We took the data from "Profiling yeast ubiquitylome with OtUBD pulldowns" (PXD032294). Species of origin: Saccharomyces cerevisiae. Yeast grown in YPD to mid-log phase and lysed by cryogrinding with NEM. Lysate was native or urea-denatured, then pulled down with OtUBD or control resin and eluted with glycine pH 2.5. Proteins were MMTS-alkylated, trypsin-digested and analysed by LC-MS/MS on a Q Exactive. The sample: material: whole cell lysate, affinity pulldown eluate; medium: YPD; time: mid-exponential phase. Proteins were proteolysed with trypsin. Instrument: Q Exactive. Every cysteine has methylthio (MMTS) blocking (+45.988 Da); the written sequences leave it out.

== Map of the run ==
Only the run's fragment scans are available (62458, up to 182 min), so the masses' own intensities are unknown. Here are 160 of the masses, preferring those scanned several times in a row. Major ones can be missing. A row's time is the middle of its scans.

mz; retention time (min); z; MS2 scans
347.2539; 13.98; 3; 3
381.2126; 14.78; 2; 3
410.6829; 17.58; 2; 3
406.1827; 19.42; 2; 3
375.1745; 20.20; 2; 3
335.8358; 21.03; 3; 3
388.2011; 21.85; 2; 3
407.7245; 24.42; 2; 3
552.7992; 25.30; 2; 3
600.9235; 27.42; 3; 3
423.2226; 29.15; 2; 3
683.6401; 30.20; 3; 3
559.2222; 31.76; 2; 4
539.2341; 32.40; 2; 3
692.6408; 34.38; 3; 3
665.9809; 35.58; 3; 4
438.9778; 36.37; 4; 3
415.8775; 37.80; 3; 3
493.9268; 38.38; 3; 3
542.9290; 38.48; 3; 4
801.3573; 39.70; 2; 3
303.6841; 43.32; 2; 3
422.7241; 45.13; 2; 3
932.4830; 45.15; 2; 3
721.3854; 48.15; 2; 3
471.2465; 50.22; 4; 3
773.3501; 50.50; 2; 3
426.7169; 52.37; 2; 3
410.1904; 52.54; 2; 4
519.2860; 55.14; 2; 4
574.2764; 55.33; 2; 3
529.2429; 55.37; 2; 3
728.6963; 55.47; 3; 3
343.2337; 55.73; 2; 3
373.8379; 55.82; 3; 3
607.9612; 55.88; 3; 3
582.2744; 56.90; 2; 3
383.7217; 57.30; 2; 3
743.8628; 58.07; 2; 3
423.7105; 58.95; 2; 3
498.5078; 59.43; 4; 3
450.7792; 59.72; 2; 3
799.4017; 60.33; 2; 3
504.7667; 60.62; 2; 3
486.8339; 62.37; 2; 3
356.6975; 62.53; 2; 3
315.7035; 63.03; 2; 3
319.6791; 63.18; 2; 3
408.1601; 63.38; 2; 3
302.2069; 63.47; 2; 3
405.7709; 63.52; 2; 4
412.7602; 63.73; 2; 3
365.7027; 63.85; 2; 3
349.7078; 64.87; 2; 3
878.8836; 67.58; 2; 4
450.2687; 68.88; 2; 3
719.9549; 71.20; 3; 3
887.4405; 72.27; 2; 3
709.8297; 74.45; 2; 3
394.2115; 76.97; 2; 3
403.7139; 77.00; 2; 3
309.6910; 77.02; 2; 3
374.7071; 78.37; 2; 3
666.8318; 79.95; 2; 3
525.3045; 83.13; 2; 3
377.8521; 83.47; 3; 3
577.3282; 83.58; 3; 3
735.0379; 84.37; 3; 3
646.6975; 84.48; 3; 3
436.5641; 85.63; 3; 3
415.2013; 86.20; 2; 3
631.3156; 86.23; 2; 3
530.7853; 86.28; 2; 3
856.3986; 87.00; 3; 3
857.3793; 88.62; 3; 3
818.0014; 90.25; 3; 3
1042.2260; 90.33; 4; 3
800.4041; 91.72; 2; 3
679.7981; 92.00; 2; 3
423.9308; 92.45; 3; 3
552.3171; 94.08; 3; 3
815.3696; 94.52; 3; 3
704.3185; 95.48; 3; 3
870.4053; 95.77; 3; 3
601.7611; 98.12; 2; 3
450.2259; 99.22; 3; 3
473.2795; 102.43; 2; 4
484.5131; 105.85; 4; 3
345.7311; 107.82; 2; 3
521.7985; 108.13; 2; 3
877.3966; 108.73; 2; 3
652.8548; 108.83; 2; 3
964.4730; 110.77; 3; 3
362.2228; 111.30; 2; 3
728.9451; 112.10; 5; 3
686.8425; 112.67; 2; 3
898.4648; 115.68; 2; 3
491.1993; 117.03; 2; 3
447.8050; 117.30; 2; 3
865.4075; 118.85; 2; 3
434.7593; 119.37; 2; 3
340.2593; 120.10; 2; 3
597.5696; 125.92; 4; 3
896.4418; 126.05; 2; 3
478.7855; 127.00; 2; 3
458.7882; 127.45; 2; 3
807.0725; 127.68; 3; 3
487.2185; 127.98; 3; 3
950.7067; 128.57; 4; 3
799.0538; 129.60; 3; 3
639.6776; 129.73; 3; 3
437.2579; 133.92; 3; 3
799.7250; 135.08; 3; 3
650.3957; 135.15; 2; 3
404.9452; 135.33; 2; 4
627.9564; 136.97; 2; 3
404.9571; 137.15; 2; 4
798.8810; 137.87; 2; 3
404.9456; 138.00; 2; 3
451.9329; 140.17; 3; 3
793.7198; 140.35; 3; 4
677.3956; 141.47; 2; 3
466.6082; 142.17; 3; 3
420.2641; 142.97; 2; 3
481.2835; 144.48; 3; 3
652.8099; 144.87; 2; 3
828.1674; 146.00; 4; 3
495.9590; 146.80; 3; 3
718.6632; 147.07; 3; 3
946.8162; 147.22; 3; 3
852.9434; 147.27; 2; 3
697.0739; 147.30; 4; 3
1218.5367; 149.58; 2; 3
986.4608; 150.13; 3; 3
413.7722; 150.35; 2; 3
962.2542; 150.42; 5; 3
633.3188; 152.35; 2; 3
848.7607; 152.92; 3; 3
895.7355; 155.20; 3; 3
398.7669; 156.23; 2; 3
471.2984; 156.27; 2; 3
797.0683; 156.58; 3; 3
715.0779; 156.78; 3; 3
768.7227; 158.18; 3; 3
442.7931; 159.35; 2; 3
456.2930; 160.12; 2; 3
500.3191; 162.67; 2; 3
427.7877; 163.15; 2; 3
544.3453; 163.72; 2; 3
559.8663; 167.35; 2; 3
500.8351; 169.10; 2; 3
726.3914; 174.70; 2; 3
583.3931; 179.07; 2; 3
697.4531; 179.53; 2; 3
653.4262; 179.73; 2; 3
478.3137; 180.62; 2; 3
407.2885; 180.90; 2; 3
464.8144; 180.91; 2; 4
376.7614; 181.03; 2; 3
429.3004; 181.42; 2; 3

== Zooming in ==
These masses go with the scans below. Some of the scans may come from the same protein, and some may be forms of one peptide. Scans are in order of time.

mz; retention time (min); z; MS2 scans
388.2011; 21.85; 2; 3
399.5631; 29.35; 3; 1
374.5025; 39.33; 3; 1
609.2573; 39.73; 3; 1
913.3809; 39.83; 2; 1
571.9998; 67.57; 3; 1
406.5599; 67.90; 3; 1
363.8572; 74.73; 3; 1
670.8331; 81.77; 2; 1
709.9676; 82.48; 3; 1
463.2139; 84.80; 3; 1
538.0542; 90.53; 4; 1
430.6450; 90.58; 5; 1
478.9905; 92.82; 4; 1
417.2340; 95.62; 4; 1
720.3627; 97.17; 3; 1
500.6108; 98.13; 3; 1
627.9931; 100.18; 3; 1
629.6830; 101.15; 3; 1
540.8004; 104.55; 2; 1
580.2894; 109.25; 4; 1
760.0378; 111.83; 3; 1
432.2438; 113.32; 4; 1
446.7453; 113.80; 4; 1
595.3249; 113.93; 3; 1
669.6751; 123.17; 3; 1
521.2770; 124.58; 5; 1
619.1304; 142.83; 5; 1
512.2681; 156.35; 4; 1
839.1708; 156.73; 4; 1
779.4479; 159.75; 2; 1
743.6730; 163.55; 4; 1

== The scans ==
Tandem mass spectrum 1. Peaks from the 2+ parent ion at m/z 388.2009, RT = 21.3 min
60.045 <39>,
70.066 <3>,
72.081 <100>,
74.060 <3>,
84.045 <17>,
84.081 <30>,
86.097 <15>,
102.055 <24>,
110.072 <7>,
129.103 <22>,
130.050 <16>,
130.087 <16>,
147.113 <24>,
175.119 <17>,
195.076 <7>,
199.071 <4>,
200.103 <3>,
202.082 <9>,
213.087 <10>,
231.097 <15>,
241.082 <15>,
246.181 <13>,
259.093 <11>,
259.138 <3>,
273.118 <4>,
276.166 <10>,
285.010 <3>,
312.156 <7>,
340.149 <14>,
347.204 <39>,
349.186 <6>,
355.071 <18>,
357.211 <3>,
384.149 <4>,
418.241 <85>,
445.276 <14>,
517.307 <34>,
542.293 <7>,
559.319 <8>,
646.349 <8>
Matched peaks:
mz,ion
72.081,immonium V
74.060,immonium T
84.045,immonium E-H2O
102.055,a1
175.119,y1
231.097,a2
241.082,b2-H2O
259.093,b2
259.138,y2-NH3
276.166,y2
340.149,b3-H2O
347.204,y3
418.241,y4
517.307,y5
646.349,y6
Candidate: EEVAATR - 99%

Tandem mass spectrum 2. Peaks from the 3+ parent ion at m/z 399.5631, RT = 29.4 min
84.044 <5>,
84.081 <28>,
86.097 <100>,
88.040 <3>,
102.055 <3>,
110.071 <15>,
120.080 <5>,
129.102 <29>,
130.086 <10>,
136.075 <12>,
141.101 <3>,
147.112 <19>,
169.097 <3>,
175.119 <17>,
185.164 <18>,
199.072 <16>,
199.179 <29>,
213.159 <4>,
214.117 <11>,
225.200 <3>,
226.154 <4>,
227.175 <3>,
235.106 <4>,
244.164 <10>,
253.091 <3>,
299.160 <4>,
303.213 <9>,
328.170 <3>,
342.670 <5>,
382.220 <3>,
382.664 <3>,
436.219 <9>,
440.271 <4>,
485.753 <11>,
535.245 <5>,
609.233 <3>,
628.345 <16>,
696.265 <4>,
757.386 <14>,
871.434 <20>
Matched peaks:
mz,ion
84.044,immonium E-H2O
84.081,immonium K-NH3
86.097,immonium L/I
102.055,immonium E
110.071,immonium H
175.119,y1
185.164,internal LV-CO
199.179,a2
213.159,internal LV
214.117,internal VN
227.175,b2
303.213,y2
436.219,y7 2+
440.271,y3
485.753,y8 2+
628.345,y5
757.386,y6
871.434,y7
Candidate: ILVNESTHKR - 99%

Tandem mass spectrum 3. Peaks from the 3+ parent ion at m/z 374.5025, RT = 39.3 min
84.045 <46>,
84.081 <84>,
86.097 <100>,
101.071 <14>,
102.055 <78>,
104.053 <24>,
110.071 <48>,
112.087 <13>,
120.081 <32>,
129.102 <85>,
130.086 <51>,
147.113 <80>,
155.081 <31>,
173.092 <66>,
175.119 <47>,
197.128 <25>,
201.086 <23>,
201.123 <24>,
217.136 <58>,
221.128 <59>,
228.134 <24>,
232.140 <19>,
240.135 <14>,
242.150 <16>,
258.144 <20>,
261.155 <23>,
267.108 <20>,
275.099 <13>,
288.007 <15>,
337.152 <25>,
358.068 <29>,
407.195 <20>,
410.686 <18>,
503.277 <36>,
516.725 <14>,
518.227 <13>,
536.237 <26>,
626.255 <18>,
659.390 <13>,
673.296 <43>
Matched peaks:
mz,ion
84.045,immonium E-H2O
84.081,immonium K-NH3
102.055,immonium E
104.053,immonium M
110.071,immonium H
120.081,immonium F
129.102,y1-H2O
130.086,y1-NH3
147.113,y1
173.092,a2
201.086,b2
258.144,y2-H2O
337.152,y5 2+
407.195,y3
410.686,y6 2+
516.725,y8-H2O 2+
518.227,y4-H2O
536.237,y4
673.296,y5
Candidate: AETFHEMEK - 99%

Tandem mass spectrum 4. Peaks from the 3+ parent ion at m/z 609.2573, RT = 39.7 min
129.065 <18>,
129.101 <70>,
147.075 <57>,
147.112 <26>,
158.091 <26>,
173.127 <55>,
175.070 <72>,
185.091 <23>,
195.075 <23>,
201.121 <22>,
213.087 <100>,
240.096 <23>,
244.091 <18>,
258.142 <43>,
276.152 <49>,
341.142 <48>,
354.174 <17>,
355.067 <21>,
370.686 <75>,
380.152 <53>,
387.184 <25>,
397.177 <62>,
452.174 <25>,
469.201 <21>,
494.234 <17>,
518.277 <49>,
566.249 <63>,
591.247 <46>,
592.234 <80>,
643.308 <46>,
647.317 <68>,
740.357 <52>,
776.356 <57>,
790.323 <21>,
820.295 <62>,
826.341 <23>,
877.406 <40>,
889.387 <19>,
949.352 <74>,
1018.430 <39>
Matched peaks:
mz,ion
129.101,y1-H2O
147.075,a2
147.112,y1
175.070,b2
258.142,y2-H2O
276.152,y2
387.184,y3-H2O
518.277,y4
647.317,y5
776.356,y6
820.295,b8
826.341,y14 2+
877.406,y7
Candidate: SSGSRDDDETEELEEK - 99%

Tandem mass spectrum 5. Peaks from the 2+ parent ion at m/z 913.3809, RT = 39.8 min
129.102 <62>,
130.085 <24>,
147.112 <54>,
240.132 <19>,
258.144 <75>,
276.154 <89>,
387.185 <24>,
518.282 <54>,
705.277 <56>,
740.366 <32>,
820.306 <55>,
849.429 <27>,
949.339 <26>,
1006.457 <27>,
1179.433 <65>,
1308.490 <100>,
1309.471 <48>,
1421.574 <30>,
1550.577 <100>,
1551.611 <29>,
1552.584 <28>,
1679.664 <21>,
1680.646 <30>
The same neutral mass as scan 4, at another charge and at about the same time. Recurring here: that scan's b8, y1, y2 and y4.
Matched peaks:
mz,ion
129.102,y1-H2O
130.085,y1-NH3
147.112,y1
258.144,y2-H2O
276.154,y2
387.185,y3-H2O
518.282,y4
705.277,b7
820.306,b8
949.339,b9
1006.457,y8
1179.433,b11
1308.490,b12
1421.574,b13
1679.664,b15
Candidate: SSGSRDDDETEELEEK - 99%

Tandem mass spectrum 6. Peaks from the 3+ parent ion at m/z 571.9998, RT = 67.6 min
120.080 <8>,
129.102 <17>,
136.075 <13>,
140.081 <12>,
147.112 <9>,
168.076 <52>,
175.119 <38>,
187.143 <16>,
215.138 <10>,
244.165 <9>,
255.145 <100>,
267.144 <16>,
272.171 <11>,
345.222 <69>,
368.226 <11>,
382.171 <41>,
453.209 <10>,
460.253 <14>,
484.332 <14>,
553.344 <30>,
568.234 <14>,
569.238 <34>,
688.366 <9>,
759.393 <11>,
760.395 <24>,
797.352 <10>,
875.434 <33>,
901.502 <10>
Matched peaks: none made
Candidate: no peptide assigned

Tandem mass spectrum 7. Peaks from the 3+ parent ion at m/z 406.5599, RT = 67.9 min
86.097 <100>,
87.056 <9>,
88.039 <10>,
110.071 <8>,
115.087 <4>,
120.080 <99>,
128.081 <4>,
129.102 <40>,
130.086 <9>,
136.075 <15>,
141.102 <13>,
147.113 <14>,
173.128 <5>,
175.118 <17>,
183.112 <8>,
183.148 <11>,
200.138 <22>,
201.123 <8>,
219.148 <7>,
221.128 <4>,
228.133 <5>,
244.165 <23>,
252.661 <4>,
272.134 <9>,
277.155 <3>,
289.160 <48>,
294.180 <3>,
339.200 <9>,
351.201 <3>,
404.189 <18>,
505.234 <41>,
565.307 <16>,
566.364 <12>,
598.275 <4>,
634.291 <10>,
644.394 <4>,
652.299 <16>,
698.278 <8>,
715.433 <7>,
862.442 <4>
Matched peaks:
mz,ion
86.097,immonium L/I
87.056,a1
88.039,immonium D
120.080,immonium F
175.118,y1
200.138,a2
228.133,b2
272.134,y2-NH3
289.160,y2
339.200,b3-NH3
404.189,y3
505.234,y4
566.364,b5
634.291,y5-H2O
652.299,y5
862.442,y7
Candidate: NIKPIFTDNR - 99%

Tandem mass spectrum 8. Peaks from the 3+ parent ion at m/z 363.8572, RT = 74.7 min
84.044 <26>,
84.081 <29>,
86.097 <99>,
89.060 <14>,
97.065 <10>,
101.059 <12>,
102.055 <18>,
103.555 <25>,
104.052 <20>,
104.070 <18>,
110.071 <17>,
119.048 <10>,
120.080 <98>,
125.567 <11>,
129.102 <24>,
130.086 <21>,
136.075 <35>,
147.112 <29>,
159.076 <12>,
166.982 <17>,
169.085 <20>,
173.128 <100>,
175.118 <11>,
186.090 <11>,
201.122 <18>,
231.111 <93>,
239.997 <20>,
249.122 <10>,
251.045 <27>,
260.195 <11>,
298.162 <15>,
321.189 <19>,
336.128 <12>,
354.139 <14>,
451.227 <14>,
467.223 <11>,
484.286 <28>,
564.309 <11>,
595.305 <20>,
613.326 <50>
Matched peaks:
mz,ion
84.044,immonium E-H2O
84.081,immonium K-NH3
86.097,immonium L/I
102.055,a1
110.071,immonium H
120.080,immonium F
129.102,y1-H2O
130.086,y1-NH3
147.112,y1
249.122,a2
260.195,y2
298.162,y5-H2O 2+
336.128,internal ESH-H2O
354.139,internal ESH
467.223,internal LESH
484.286,y4
613.326,y5
Candidate: EFSLESHIK - 98%

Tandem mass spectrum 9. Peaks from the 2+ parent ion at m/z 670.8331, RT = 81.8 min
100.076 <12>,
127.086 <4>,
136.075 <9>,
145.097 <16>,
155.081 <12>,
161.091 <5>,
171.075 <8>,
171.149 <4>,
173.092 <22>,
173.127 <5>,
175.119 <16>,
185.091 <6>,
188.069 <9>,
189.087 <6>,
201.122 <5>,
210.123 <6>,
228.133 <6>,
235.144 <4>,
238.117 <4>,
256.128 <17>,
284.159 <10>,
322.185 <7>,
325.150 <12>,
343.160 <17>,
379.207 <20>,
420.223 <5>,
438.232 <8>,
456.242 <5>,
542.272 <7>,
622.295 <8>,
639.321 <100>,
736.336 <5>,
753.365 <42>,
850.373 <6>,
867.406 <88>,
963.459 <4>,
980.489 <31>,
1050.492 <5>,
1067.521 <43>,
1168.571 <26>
Matched peaks:
mz,ion
136.075,immonium Y
145.097,a2
155.081,b2-H2O
161.091,internal TS-CO
171.075,internal TS-H2O
173.092,b2
173.127,internal SL-CO
175.119,y1
189.087,internal TS
201.122,internal SL
228.133,internal LN
256.128,b3-H2O
322.185,y2
343.160,b4-H2O
379.207,y3
456.242,b5-H2O
542.272,y4
622.295,y5-NH3
639.321,y5
736.336,y6-NH3
753.365,y6
850.373,y7-NH3
867.406,y7
963.459,y8-NH3
980.489,y8
1050.492,y9-NH3
1067.521,y9
1168.571,y10
Candidate: ATTSLNNPYGFR - 99%

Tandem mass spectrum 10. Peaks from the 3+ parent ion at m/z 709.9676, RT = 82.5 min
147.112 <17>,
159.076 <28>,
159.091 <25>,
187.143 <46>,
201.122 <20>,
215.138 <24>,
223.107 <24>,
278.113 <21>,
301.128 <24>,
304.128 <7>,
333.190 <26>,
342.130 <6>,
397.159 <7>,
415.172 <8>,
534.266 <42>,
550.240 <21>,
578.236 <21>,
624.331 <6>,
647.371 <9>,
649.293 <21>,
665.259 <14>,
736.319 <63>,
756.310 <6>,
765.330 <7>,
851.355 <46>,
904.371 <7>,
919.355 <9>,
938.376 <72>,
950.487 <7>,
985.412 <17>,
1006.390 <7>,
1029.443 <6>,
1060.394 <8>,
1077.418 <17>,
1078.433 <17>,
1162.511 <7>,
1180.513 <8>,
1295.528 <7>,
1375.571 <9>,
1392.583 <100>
Matched peaks:
mz,ion
147.112,y1
159.076,b2
159.091,immonium W
201.122,internal LS
278.113,internal YN
301.128,internal YH
304.128,b3-H2O
333.190,y2
342.130,internal PDE
415.172,internal NYH
534.266,y4
578.236,internal YNYH
649.293,y5
736.319,b6
756.310,y13-H2O 2+
765.330,y13 2+
851.355,y7
938.376,y8
985.412,y16 2+
1060.394,b9-NH3
1077.418,b9
1162.511,y10-H2O
1180.513,y10
1295.528,y11
1375.571,b12-NH3
1392.583,b12
Candidate: ASYNYHPDELSDSDSNWK - 99%

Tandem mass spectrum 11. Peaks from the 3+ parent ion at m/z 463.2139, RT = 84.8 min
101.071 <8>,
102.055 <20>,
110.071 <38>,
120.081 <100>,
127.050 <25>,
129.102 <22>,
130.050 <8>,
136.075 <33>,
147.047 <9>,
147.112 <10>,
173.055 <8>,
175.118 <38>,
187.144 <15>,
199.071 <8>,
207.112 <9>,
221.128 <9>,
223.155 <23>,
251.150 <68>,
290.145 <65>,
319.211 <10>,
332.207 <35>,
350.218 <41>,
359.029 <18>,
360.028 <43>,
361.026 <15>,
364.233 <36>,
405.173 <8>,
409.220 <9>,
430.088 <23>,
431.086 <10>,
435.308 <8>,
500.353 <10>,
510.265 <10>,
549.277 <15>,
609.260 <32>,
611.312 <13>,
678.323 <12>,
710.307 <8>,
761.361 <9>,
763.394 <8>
Matched peaks:
mz,ion
102.055,immonium E
120.081,immonium F
136.075,immonium Y
175.118,y1
290.145,y2
405.173,y3
549.277,b4
609.260,y5
678.323,b5
710.307,y6
761.361,b6-H2O
Candidate: KWAYETFGDDR - 99%

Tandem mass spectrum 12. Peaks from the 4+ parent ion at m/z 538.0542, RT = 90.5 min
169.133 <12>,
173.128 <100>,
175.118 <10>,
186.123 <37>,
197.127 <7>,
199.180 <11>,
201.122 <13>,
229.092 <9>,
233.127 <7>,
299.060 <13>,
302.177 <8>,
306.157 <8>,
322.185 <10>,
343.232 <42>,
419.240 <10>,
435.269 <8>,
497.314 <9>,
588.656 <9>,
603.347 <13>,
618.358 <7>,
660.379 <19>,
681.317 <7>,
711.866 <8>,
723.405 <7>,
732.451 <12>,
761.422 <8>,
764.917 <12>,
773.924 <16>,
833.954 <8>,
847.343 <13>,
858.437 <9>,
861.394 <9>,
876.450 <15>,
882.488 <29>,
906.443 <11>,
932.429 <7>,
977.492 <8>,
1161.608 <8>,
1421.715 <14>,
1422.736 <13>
Matched peaks:
mz,ion
169.133,internal PV-CO
173.128,a2
186.123,internal GK
197.127,internal PV
201.122,b2
302.177,y5 2+
343.232,y3
588.656,y16 3+
603.347,y5
723.405,b14 2+
764.917,b15-H2O 2+
773.924,b15 2+
833.954,y15 2+
882.488,y16 2+
Candidate: SLGKPGSMHLRPIATPYPVK - 90%

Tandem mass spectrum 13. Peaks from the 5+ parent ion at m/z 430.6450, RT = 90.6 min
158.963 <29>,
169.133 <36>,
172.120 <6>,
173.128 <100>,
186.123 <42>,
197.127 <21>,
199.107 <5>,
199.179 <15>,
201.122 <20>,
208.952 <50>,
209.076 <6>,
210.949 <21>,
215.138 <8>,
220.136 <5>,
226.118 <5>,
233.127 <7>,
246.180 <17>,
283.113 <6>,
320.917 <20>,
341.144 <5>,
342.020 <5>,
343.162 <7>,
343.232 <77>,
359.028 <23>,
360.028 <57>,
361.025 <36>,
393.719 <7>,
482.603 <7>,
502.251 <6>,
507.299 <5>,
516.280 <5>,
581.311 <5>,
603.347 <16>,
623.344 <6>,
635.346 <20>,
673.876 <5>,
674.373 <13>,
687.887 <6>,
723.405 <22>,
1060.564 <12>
The same neutral mass as scan 12, at another charge and at about the same time. The peaks in common include that scan's b2, b14 2+, y3 and y5.
Matched peaks:
mz,ion
172.120,y3 2+
173.128,a2
201.122,b2
246.180,y2
343.232,y3
482.603,b14 3+
603.347,y5
635.346,b18 3+
687.887,b13 2+
723.405,b14 2+
Candidate: SLGKPGSMHLRPIATPYPVK - 90%

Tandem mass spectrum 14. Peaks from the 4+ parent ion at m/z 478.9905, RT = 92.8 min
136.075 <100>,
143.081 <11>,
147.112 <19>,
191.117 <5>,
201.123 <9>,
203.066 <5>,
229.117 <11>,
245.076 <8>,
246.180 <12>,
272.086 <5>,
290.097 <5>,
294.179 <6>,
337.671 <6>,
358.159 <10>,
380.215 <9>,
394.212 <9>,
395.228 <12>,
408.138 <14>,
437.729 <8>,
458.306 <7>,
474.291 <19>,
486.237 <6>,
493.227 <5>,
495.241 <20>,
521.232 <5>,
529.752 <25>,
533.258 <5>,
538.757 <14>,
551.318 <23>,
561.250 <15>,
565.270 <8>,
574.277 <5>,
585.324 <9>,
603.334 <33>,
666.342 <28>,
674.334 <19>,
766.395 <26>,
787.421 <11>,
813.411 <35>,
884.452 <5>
Matched peaks:
mz,ion
136.075,immonium Y
147.112,y1
201.123,internal LS
203.066,internal SD
229.117,internal DL
245.076,internal ED
246.180,y2
272.086,internal SDS-H2O
290.097,internal SDS
337.671,b6 2+
358.159,internal EDL
394.212,b7 2+
408.138,internal YED
437.729,b8 2+
474.291,y4
486.237,b9-H2O 2+
495.241,b9 2+
529.752,b10-H2O 2+
533.258,a5
538.757,b10 2+
561.250,b5
565.270,b11-H2O 2+
574.277,b11 2+
585.324,y5-H2O
603.334,y5
674.334,b6
766.395,y6
787.421,b7
Candidate: ATNHHLLSDSAYEDLVK - 99%

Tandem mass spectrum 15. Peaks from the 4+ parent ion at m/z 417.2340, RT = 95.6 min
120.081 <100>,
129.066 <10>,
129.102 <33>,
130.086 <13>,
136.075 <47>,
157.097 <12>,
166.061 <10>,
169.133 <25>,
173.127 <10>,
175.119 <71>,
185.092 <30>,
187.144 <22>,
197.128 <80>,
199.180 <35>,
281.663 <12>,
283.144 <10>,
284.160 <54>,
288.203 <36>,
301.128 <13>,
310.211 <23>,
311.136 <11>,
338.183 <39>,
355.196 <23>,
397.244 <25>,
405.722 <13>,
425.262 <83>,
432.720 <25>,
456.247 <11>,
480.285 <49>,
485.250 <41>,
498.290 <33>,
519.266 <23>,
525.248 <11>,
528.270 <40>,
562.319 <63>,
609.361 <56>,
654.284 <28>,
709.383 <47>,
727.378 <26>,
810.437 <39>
Matched peaks:
mz,ion
120.081,immonium F
157.097,a2
169.133,internal PV-CO
175.119,y1
185.092,b2
197.128,internal PV
281.663,y4 2+
284.160,b3
288.203,y2
310.211,internal PVL
355.196,y5 2+
397.244,b4
405.722,y6 2+
425.262,y3
456.247,y7 2+
480.285,b5-H2O
498.290,b5
519.266,y9-H2O 2+
528.270,y9 2+
562.319,y4
709.383,y5
810.437,y6
Candidate: SPVLTLGSTTFHHIR - 99%

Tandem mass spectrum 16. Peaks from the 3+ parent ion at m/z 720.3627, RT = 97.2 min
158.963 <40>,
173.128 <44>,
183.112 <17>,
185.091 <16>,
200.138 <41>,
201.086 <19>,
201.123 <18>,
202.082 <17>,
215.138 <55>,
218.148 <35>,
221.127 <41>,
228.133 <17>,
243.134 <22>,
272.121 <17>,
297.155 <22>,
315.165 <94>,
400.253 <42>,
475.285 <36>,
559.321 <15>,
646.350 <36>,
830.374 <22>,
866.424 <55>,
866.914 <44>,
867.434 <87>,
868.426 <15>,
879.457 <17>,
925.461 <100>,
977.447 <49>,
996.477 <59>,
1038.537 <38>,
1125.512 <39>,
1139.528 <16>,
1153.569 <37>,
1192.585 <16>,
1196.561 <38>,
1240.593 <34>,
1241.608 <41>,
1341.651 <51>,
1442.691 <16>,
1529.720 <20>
Matched peaks:
mz,ion
173.128,a2
183.112,b2-H2O
200.138,y2-H2O
201.086,internal EA
201.123,b2
202.082,internal SN
215.138,internal IT
218.148,y2
228.133,internal NI
297.155,b3-H2O
315.165,b3
475.285,y4
866.424,y16 2+
925.461,y8
1038.537,y9
1153.569,y10
1240.593,y11
1341.651,y12
1442.691,y13
1529.720,y14
Candidate: LSNITTSTTSDISTFDKEAK - 99%

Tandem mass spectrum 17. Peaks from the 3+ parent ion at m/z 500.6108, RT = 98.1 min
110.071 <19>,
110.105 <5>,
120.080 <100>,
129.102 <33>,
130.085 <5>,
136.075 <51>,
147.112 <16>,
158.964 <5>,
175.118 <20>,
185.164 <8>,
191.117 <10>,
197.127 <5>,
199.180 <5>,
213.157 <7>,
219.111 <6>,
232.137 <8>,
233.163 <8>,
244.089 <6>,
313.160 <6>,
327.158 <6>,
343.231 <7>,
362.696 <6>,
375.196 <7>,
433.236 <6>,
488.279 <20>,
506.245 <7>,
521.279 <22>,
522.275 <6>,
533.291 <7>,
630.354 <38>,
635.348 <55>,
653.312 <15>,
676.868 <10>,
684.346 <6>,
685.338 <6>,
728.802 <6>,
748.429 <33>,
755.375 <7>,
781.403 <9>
Matched peaks:
mz,ion
110.071,immonium H
120.080,immonium F
175.118,y1
185.164,internal VI-CO
213.157,internal VI
327.158,b5 2+
375.196,y3
433.236,b7 2+
488.279,y4
506.245,internal PDRH
635.348,y5
653.312,b5
676.868,y11 2+
748.429,y6
Candidate: FPDRHVIFLAER - 99%

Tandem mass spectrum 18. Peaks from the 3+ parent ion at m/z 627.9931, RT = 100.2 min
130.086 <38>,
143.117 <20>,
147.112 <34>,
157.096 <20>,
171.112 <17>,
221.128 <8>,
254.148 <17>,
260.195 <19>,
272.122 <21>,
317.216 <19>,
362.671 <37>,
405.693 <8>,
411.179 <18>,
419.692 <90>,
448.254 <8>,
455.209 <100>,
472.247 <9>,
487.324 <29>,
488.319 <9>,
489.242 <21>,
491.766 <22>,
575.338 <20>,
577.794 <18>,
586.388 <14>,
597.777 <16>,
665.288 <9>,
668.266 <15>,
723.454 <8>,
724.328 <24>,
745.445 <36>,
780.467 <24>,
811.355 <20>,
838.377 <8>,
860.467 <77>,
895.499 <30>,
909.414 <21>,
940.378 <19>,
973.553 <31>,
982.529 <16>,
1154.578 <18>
Matched peaks:
mz,ion
130.086,y1-NH3
143.117,internal GL-CO
147.112,y1
171.112,internal GL
260.195,y2
362.671,b6 2+
411.179,b7-NH3 2+
419.692,b7 2+
455.209,b8 2+
472.247,b4
575.338,y5
597.777,b11 2+
724.328,b6
745.445,y7
838.377,b7
860.467,y8
909.414,b8
973.553,y9
Candidate: IRSDHDNAIDGLSEVIK - 99%

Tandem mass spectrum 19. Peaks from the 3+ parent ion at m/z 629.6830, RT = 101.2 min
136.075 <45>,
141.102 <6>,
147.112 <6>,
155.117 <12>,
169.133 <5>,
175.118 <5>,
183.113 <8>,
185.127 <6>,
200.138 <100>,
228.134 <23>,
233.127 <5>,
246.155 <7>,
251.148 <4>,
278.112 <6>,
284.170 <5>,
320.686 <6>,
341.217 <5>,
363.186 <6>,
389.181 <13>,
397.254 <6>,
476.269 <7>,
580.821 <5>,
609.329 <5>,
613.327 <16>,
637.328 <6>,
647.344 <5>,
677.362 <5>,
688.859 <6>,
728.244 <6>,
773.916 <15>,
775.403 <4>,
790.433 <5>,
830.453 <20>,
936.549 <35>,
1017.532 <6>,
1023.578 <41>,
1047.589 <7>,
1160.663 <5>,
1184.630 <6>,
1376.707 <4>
Matched peaks:
mz,ion
147.112,y1
185.127,internal LA
200.138,a2
228.134,b2
251.148,internal IH
341.217,b3
363.186,y3
476.269,y4
580.821,y10 2+
613.327,y5
688.859,y12 2+
773.916,y14 2+
830.453,y15 2+
1023.578,y9
1376.707,y12
Candidate: NILAVSEHPTVIHLSEK - 99%

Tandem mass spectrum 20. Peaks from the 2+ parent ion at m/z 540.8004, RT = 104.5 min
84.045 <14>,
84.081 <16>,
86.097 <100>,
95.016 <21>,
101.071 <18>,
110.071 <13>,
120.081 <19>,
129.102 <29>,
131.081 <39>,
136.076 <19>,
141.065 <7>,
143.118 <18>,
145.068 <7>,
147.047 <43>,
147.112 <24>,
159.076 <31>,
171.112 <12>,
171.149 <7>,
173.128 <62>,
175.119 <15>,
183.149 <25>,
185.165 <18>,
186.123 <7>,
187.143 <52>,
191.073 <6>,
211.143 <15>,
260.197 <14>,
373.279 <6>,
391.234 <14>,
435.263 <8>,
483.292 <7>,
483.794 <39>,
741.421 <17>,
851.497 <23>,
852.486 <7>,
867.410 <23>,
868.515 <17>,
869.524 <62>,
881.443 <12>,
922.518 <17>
Matched peaks:
mz,ion
84.081,immonium K-NH3
86.097,immonium L/I
129.102,y1-H2O
131.081,a2
136.076,immonium Y
141.065,b2-H2O
147.112,y1
159.076,b2
260.197,y2
373.279,y3
851.497,y7
922.518,y8
Candidate: ASASDYLLLK - 99%

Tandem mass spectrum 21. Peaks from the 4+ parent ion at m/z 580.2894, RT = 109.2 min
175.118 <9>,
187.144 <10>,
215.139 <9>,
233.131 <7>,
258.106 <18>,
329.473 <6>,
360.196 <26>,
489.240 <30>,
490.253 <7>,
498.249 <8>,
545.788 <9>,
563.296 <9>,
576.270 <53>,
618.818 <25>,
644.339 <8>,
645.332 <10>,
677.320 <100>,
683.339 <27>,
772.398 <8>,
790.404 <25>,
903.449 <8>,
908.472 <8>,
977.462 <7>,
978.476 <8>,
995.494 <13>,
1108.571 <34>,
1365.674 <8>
Matched peaks:
mz,ion
175.118,y1
187.144,internal LT-CO
215.139,internal LT
258.106,internal QE
360.196,y3
489.240,y4
498.249,b9 2+
545.788,b10-H2O 2+
576.270,y5
618.818,b11 2+
677.320,y6
683.339,b12 2+
772.398,y7-H2O
790.404,y7
995.494,b9
1108.571,b10
1365.674,b12
Candidate: TGHIRDDISIQEYLTSEANR - 99%

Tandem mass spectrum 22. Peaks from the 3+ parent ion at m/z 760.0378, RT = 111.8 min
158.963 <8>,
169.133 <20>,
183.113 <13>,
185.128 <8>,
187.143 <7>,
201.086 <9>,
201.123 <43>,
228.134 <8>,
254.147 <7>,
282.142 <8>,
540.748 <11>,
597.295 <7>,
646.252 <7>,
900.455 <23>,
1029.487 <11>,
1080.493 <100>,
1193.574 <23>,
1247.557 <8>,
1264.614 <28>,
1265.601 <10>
Matched peaks:
mz,ion
185.128,internal IA
201.086,internal AE
201.123,a2
228.134,internal NL
254.147,y4-H2O 2+
282.142,b3-H2O
540.748,y9 2+
597.295,y10 2+
1080.493,y9
1193.574,y10
1264.614,y11
Candidate: EVAENLNMIALPNDDNYSKK - 60%

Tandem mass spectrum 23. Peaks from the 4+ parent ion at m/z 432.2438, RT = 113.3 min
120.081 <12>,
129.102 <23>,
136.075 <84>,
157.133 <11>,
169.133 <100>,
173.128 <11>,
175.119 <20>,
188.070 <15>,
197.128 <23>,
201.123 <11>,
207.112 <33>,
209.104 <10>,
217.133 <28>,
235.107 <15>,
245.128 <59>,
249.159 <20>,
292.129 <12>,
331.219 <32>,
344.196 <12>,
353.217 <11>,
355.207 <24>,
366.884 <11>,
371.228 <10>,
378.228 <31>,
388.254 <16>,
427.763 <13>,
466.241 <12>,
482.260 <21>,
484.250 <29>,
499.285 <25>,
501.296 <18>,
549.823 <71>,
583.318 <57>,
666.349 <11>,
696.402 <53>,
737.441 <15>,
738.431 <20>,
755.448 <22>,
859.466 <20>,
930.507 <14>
Matched peaks:
mz,ion
129.102,y1-H2O
136.075,immonium Y
201.123,y2-NH3
353.217,b3-H2O
355.207,y3
371.228,b3
466.241,y4-H2O
482.260,b4-NH3
484.250,y4
499.285,b4
583.318,y5
666.349,b6-NH3
696.402,y6
859.466,y7
930.507,y8
Candidate: KLEQPSLAYLVEHAK - 99%

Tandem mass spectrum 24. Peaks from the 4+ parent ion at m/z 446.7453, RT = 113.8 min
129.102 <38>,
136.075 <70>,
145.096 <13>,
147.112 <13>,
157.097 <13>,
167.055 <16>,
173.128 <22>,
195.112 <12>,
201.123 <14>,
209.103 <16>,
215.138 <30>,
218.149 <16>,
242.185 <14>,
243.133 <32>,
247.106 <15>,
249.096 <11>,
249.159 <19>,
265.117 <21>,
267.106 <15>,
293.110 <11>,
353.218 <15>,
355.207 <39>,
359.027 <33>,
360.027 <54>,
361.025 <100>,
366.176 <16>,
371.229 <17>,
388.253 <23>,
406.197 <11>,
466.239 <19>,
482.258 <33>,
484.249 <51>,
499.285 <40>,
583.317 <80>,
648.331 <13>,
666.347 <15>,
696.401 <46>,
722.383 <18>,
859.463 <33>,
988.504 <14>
Matched peaks:
mz,ion
129.102,y1-H2O
136.075,immonium Y
147.112,y1
195.112,y5 3+
201.123,y2-NH3
209.103,internal HA
215.138,internal LE-CO
218.149,y2
242.185,b2
243.133,internal LE
249.096,internal EH-H2O
265.117,internal EY-CO
267.106,internal EH
293.110,internal EY
353.218,b3-H2O
355.207,y3
366.176,internal VEH
371.229,b3
406.197,internal LEY
466.239,y4-H2O
482.258,b4-NH3
484.249,y4
499.285,b4
583.317,y5
666.347,b6-NH3
696.401,y6
859.463,y7
988.504,y8
Candidate: KLEQPSLEYLVEHAK - 99%

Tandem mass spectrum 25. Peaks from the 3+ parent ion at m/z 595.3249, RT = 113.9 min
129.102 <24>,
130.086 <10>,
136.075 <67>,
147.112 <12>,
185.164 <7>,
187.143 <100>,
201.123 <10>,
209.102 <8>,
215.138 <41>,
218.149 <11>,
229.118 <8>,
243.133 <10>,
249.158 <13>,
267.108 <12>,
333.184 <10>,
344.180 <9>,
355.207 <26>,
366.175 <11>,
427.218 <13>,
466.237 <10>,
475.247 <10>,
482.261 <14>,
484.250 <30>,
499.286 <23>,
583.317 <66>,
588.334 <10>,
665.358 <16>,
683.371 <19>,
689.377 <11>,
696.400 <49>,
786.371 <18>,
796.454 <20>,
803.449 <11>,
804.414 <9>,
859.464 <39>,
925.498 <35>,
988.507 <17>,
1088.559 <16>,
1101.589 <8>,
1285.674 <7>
Same neutral mass as scan 24, in a different charge state and at about the same time. The peaks in common include that scan's y1, y2, y3, y4, y5, y6, y7 and y8.
Matched peaks:
mz,ion
129.102,y1-H2O
130.086,y1-NH3
136.075,immonium Y
147.112,y1
201.123,y2-NH3
209.102,internal HA
215.138,internal LE-CO
218.149,y2
229.118,internal VE
243.133,internal LE
267.108,internal EH
333.184,b6-H2O 2+
355.207,y3
366.175,internal VEH
427.218,internal PSLE
466.237,y4-H2O
482.261,b4-NH3
484.250,y4
499.286,b4
583.317,y5
665.358,b6-H2O
683.371,b6
696.400,y6
796.454,b7
859.464,y7
925.498,b8
988.507,y8
1088.559,b9
1101.589,y9
1285.674,y11
Candidate: KLEQPSLEYLVEHAK - 99%

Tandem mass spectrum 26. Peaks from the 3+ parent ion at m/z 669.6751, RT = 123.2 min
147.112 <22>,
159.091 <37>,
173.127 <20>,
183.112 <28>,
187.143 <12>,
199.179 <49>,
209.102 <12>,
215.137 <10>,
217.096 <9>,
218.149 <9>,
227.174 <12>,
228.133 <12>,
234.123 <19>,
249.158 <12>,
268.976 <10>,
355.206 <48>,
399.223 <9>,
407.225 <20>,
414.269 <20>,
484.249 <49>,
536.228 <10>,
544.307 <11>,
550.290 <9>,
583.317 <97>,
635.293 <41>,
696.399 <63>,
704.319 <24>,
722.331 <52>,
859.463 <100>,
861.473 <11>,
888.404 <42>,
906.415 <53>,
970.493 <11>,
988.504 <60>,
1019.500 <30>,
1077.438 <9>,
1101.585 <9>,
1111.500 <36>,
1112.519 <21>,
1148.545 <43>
Matched peaks:
mz,ion
147.112,y1
209.102,internal HA
218.149,y2
355.206,y3
484.249,y4
536.228,b4
583.317,y5
635.293,b5
696.399,y6
704.319,b6-H2O
722.331,b6
859.463,y7
888.404,b8-H2O
906.415,b8
970.493,y8-H2O
988.504,y8
1019.500,b9
1101.585,y9
1148.545,b10
Candidate: KEDYVSPSLEYLVEHAK - 99%

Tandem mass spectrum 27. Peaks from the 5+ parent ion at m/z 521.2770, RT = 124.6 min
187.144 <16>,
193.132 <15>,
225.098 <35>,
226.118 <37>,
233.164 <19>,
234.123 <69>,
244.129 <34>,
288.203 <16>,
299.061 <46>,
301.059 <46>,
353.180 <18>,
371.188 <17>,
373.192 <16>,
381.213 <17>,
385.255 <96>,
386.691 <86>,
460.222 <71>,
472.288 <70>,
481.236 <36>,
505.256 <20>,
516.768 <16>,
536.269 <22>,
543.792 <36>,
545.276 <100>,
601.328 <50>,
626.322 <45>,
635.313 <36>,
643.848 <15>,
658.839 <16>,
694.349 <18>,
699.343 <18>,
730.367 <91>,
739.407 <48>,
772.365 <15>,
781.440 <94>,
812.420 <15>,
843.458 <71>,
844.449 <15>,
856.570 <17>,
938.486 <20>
Matched peaks:
mz,ion
193.132,y3 2+
244.129,internal DK
288.203,y2
385.255,y3
386.691,b7 2+
460.222,b8 2+
472.288,y4
481.236,b4
516.768,b9 2+
536.269,b10-H2O 2+
543.792,y9 2+
545.276,b10 2+
601.328,y5
635.313,b6
643.848,y11 2+
658.839,b12 2+
730.367,y6
772.365,b7
843.458,y7
Candidate: HTELPGHFIGLNTVDKLEESPLR - 99%

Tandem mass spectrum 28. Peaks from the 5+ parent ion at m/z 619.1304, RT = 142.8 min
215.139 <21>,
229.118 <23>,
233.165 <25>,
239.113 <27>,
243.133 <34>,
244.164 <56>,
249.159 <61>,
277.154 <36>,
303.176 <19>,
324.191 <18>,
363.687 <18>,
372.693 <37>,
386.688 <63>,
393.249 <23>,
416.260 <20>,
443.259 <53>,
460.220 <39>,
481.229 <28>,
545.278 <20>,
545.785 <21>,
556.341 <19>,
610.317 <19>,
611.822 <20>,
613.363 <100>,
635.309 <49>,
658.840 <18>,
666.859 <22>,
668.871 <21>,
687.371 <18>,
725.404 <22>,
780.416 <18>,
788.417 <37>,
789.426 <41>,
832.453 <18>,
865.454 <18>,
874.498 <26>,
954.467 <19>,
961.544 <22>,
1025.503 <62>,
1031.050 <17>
Against scan 27, the neutral mass is about 489.27 Da heavier. Recurring here: that scan's b6, b7 2+, b8 2+, b10 2+ and b12 2+. Moved by the same mass, divided by the ion's charge: that scan's y4 to 961.544 (y8 here), y9 2+ to 788.417 (y13 2+ here).
Matched peaks:
mz,ion
239.113,b2
386.688,b7 2+
393.249,y3
460.220,b8 2+
545.278,b10 2+
610.317,y10 2+
635.309,b6
658.840,b12 2+
666.859,y11 2+
687.371,y18 3+
788.417,y13 2+
961.544,y8
Candidate: HTELPGHFIGLNTVDKLEESPLRDFVK - 99%

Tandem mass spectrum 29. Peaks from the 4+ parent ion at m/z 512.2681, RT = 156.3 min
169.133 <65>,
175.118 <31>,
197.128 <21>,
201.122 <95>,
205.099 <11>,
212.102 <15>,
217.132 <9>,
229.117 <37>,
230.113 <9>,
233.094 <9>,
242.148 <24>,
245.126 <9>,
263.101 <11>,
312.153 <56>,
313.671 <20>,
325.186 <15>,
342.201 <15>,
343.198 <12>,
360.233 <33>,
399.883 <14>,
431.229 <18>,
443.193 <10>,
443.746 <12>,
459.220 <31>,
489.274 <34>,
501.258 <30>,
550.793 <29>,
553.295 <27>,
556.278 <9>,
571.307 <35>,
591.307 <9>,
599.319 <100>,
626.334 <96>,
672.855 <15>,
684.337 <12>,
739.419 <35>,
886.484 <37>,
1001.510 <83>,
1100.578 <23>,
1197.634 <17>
Matched peaks:
mz,ion
169.133,internal PV-CO
175.118,y1
197.128,internal PV
201.122,a2
205.099,internal TM-CO
212.102,internal QT-H2O
217.132,internal FP-CO
229.117,b2
230.113,internal QT
233.094,internal TM
242.148,internal LQ
245.126,internal FP
263.101,internal DF
312.153,internal PVD
313.671,y5 2+
325.186,internal LQT-H2O
342.201,b3
343.198,internal LQT
360.233,y3
399.883,y10 3+
443.746,y7 2+
459.220,internal FPVD
489.274,y4
501.258,y8 2+
550.793,y9 2+
553.295,b5-H2O
571.307,b5
599.319,y10 2+
626.334,y5
672.855,y11 2+
684.337,b6-H2O
739.419,y6
886.484,y7
1001.510,y8
1100.578,y9
1197.634,y10
Candidate: DLLQTMFPVDFIHEGKR - 99%

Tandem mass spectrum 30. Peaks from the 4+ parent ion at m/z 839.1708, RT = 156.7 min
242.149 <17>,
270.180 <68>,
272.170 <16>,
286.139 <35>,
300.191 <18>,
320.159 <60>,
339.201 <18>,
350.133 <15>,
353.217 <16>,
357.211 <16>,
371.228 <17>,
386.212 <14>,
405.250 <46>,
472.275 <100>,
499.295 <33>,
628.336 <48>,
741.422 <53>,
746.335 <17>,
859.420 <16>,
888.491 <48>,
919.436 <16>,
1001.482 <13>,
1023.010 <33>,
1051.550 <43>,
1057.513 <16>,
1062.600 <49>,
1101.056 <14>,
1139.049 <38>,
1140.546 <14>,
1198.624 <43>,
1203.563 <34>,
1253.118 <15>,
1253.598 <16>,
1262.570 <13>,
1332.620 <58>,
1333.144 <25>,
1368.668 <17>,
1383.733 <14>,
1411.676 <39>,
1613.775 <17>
Matched peaks:
mz,ion
270.180,b3
272.170,y2
320.159,internal VGY
386.212,y3
499.295,y4
628.336,y5
741.422,y6
888.491,y7
919.436,y15 2+
1051.550,y8
1057.513,y17 2+
1139.049,y18 2+
1198.624,y9
1203.563,y19 2+
1383.733,y11
1613.775,y13
Candidate: LVGYVSAGTVEYLYSHDDGKFYFLELNPR via the M+1 peak - 99%

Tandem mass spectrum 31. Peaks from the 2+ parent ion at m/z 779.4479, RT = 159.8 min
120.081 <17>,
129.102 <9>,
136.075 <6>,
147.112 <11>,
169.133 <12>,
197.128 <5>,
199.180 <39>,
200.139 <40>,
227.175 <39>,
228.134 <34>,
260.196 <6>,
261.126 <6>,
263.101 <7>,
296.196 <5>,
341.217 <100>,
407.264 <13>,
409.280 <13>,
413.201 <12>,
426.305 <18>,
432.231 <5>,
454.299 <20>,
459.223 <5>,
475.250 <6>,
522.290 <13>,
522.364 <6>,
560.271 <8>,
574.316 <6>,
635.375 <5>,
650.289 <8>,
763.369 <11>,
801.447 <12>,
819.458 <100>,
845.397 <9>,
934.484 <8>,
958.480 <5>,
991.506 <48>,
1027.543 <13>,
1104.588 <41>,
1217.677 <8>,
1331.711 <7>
Matched peaks:
mz,ion
120.081,immonium F
129.102,y1-H2O
147.112,y1
199.180,a2
200.139,internal LN-CO
227.175,b2
228.134,internal LN
260.196,y2
263.101,internal DF
341.217,b3
407.264,y3
413.201,internal DPSI
426.305,a4
454.299,b4
522.290,y4
560.271,internal PSIDF
635.375,y5
801.447,y7-H2O
819.458,y7
934.484,y8
991.506,y9
1104.588,y10
1217.677,y11
1331.711,y12
Candidate: ILNILGDPSIDFLK - 99%

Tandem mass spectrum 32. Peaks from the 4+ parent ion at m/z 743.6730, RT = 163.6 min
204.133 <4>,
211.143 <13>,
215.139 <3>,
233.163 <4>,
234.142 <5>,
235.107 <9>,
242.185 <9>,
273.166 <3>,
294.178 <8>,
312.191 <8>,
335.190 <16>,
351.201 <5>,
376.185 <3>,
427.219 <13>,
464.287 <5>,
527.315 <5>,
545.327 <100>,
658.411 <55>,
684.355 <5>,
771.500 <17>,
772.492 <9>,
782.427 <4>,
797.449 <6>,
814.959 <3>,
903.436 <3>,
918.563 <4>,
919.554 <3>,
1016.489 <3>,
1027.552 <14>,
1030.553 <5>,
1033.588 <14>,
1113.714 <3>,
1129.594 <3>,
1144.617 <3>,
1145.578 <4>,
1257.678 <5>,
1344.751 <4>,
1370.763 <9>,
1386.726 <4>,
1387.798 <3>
Matched peaks:
mz,ion
211.143,internal IP
215.139,internal TI
234.142,y2
242.185,b2
273.166,y5 2+
294.178,internal PTI-H2O
312.191,internal PTI
335.190,y3
376.185,internal IDF
427.219,internal PTID
527.315,y5-H2O
545.327,y5
658.411,y6
771.500,y7
782.427,b7
918.563,y8
1027.552,b18 2+
1030.553,b9
1033.588,y9
1257.678,b11
1370.763,b12
Candidate: KIPIDQSTFNLLKEPTIDFLLPLTSK - 99%

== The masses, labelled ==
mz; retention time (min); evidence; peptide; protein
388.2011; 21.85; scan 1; EEVAATR; ACC1
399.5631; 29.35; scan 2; ILVNESTHKR; NUM1
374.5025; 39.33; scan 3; AETFHEMEK; ACC1
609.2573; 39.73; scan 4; SSGSRDDDETEELEEK; TOS7
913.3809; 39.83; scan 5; SSGSRDDDETEELEEK; TOS7
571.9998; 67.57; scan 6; unknown; -
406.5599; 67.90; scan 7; NIKPIFTDNR; ACC1
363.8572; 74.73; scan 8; EFSLESHIK; NUM1
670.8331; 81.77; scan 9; ATTSLNNPYGFR; TOS7
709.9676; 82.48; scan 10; ASYNYHPDELSDSDSNWK; TOS7
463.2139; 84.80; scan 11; KWAYETFGDDR; ACC1
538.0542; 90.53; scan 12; SLGKPGSMHLRPIATPYPVK; ACC1
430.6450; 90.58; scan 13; SLGKPGSMHLRPIATPYPVK; ACC1
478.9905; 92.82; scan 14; ATNHHLLSDSAYEDLVK; NUM1
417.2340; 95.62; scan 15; SPVLTLGSTTFHHIR; APM4
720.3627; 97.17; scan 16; LSNITTSTTSDISTFDKEAK; TOS7
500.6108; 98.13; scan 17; FPDRHVIFLAER; RPS7B
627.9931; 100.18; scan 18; IRSDHDNAIDGLSEVIK; ACC1
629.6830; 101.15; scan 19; NILAVSEHPTVIHLSEK; NUM1
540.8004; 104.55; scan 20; ASASDYLLLK; NUM1
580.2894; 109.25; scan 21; TGHIRDDISIQEYLTSEANR; ACC1
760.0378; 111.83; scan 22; EVAENLNMIALPNDDNYSKK (uncertain); NUM1, if the peptide is right
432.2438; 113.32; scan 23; KLEQPSLAYLVEHAK; NUM1
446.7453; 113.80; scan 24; KLEQPSLEYLVEHAK; NUM1
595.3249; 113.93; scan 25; KLEQPSLEYLVEHAK; NUM1
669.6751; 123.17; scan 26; KEDYVSPSLEYLVEHAK; NUM1
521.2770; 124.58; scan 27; HTELPGHFIGLNTVDKLEESPLR; ACC1
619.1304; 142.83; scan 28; HTELPGHFIGLNTVDKLEESPLRDFVK; ACC1
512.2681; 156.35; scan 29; DLLQTMFPVDFIHEGKR; ACC1
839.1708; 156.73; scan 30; LVGYVSAGTVEYLYSHDDGKFYFLELNPR via the M+1 peak; ACC1
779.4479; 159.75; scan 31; ILNILGDPSIDFLK; NUM1
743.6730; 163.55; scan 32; KIPIDQSTFNLLKEPTIDFLLPLTSK; NUM1

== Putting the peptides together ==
- Scans 1, 3, 7, 11, 12, 13, 18, 21, 27, 28, 29 and 30: 11 peptides of Acetyl-CoA carboxylase (ACC1, Q00955). These scans cover residues 25-51, 80-90, 339-347, 355-383, 613-629, 678-684, 1309-1318, 1344-1363, 1471-1490 and 2202-2218 of its 2233 residues.
- Scans 2, 8, 14, 19, 20, 23, 24, 25, 26, 31 and 32: 10 peptides of Nuclear migration protein NUM1 (NUM1, Q00402). These scans cover residues 400-408, 447-472, 577-620, 653-667, 859-873, 1657-1670, 1944-1960 and 1999-2008 of its 2748 residues. Scan 22 may belong here too.
- Scans 4, 5, 9, 10 and 16: 4 peptides of Uncharacterized membrane protein TOS7 (TOS7, Q08157). These scans cover residues 60-77, 187-202, 262-281 and 540-551 of its 551 residues.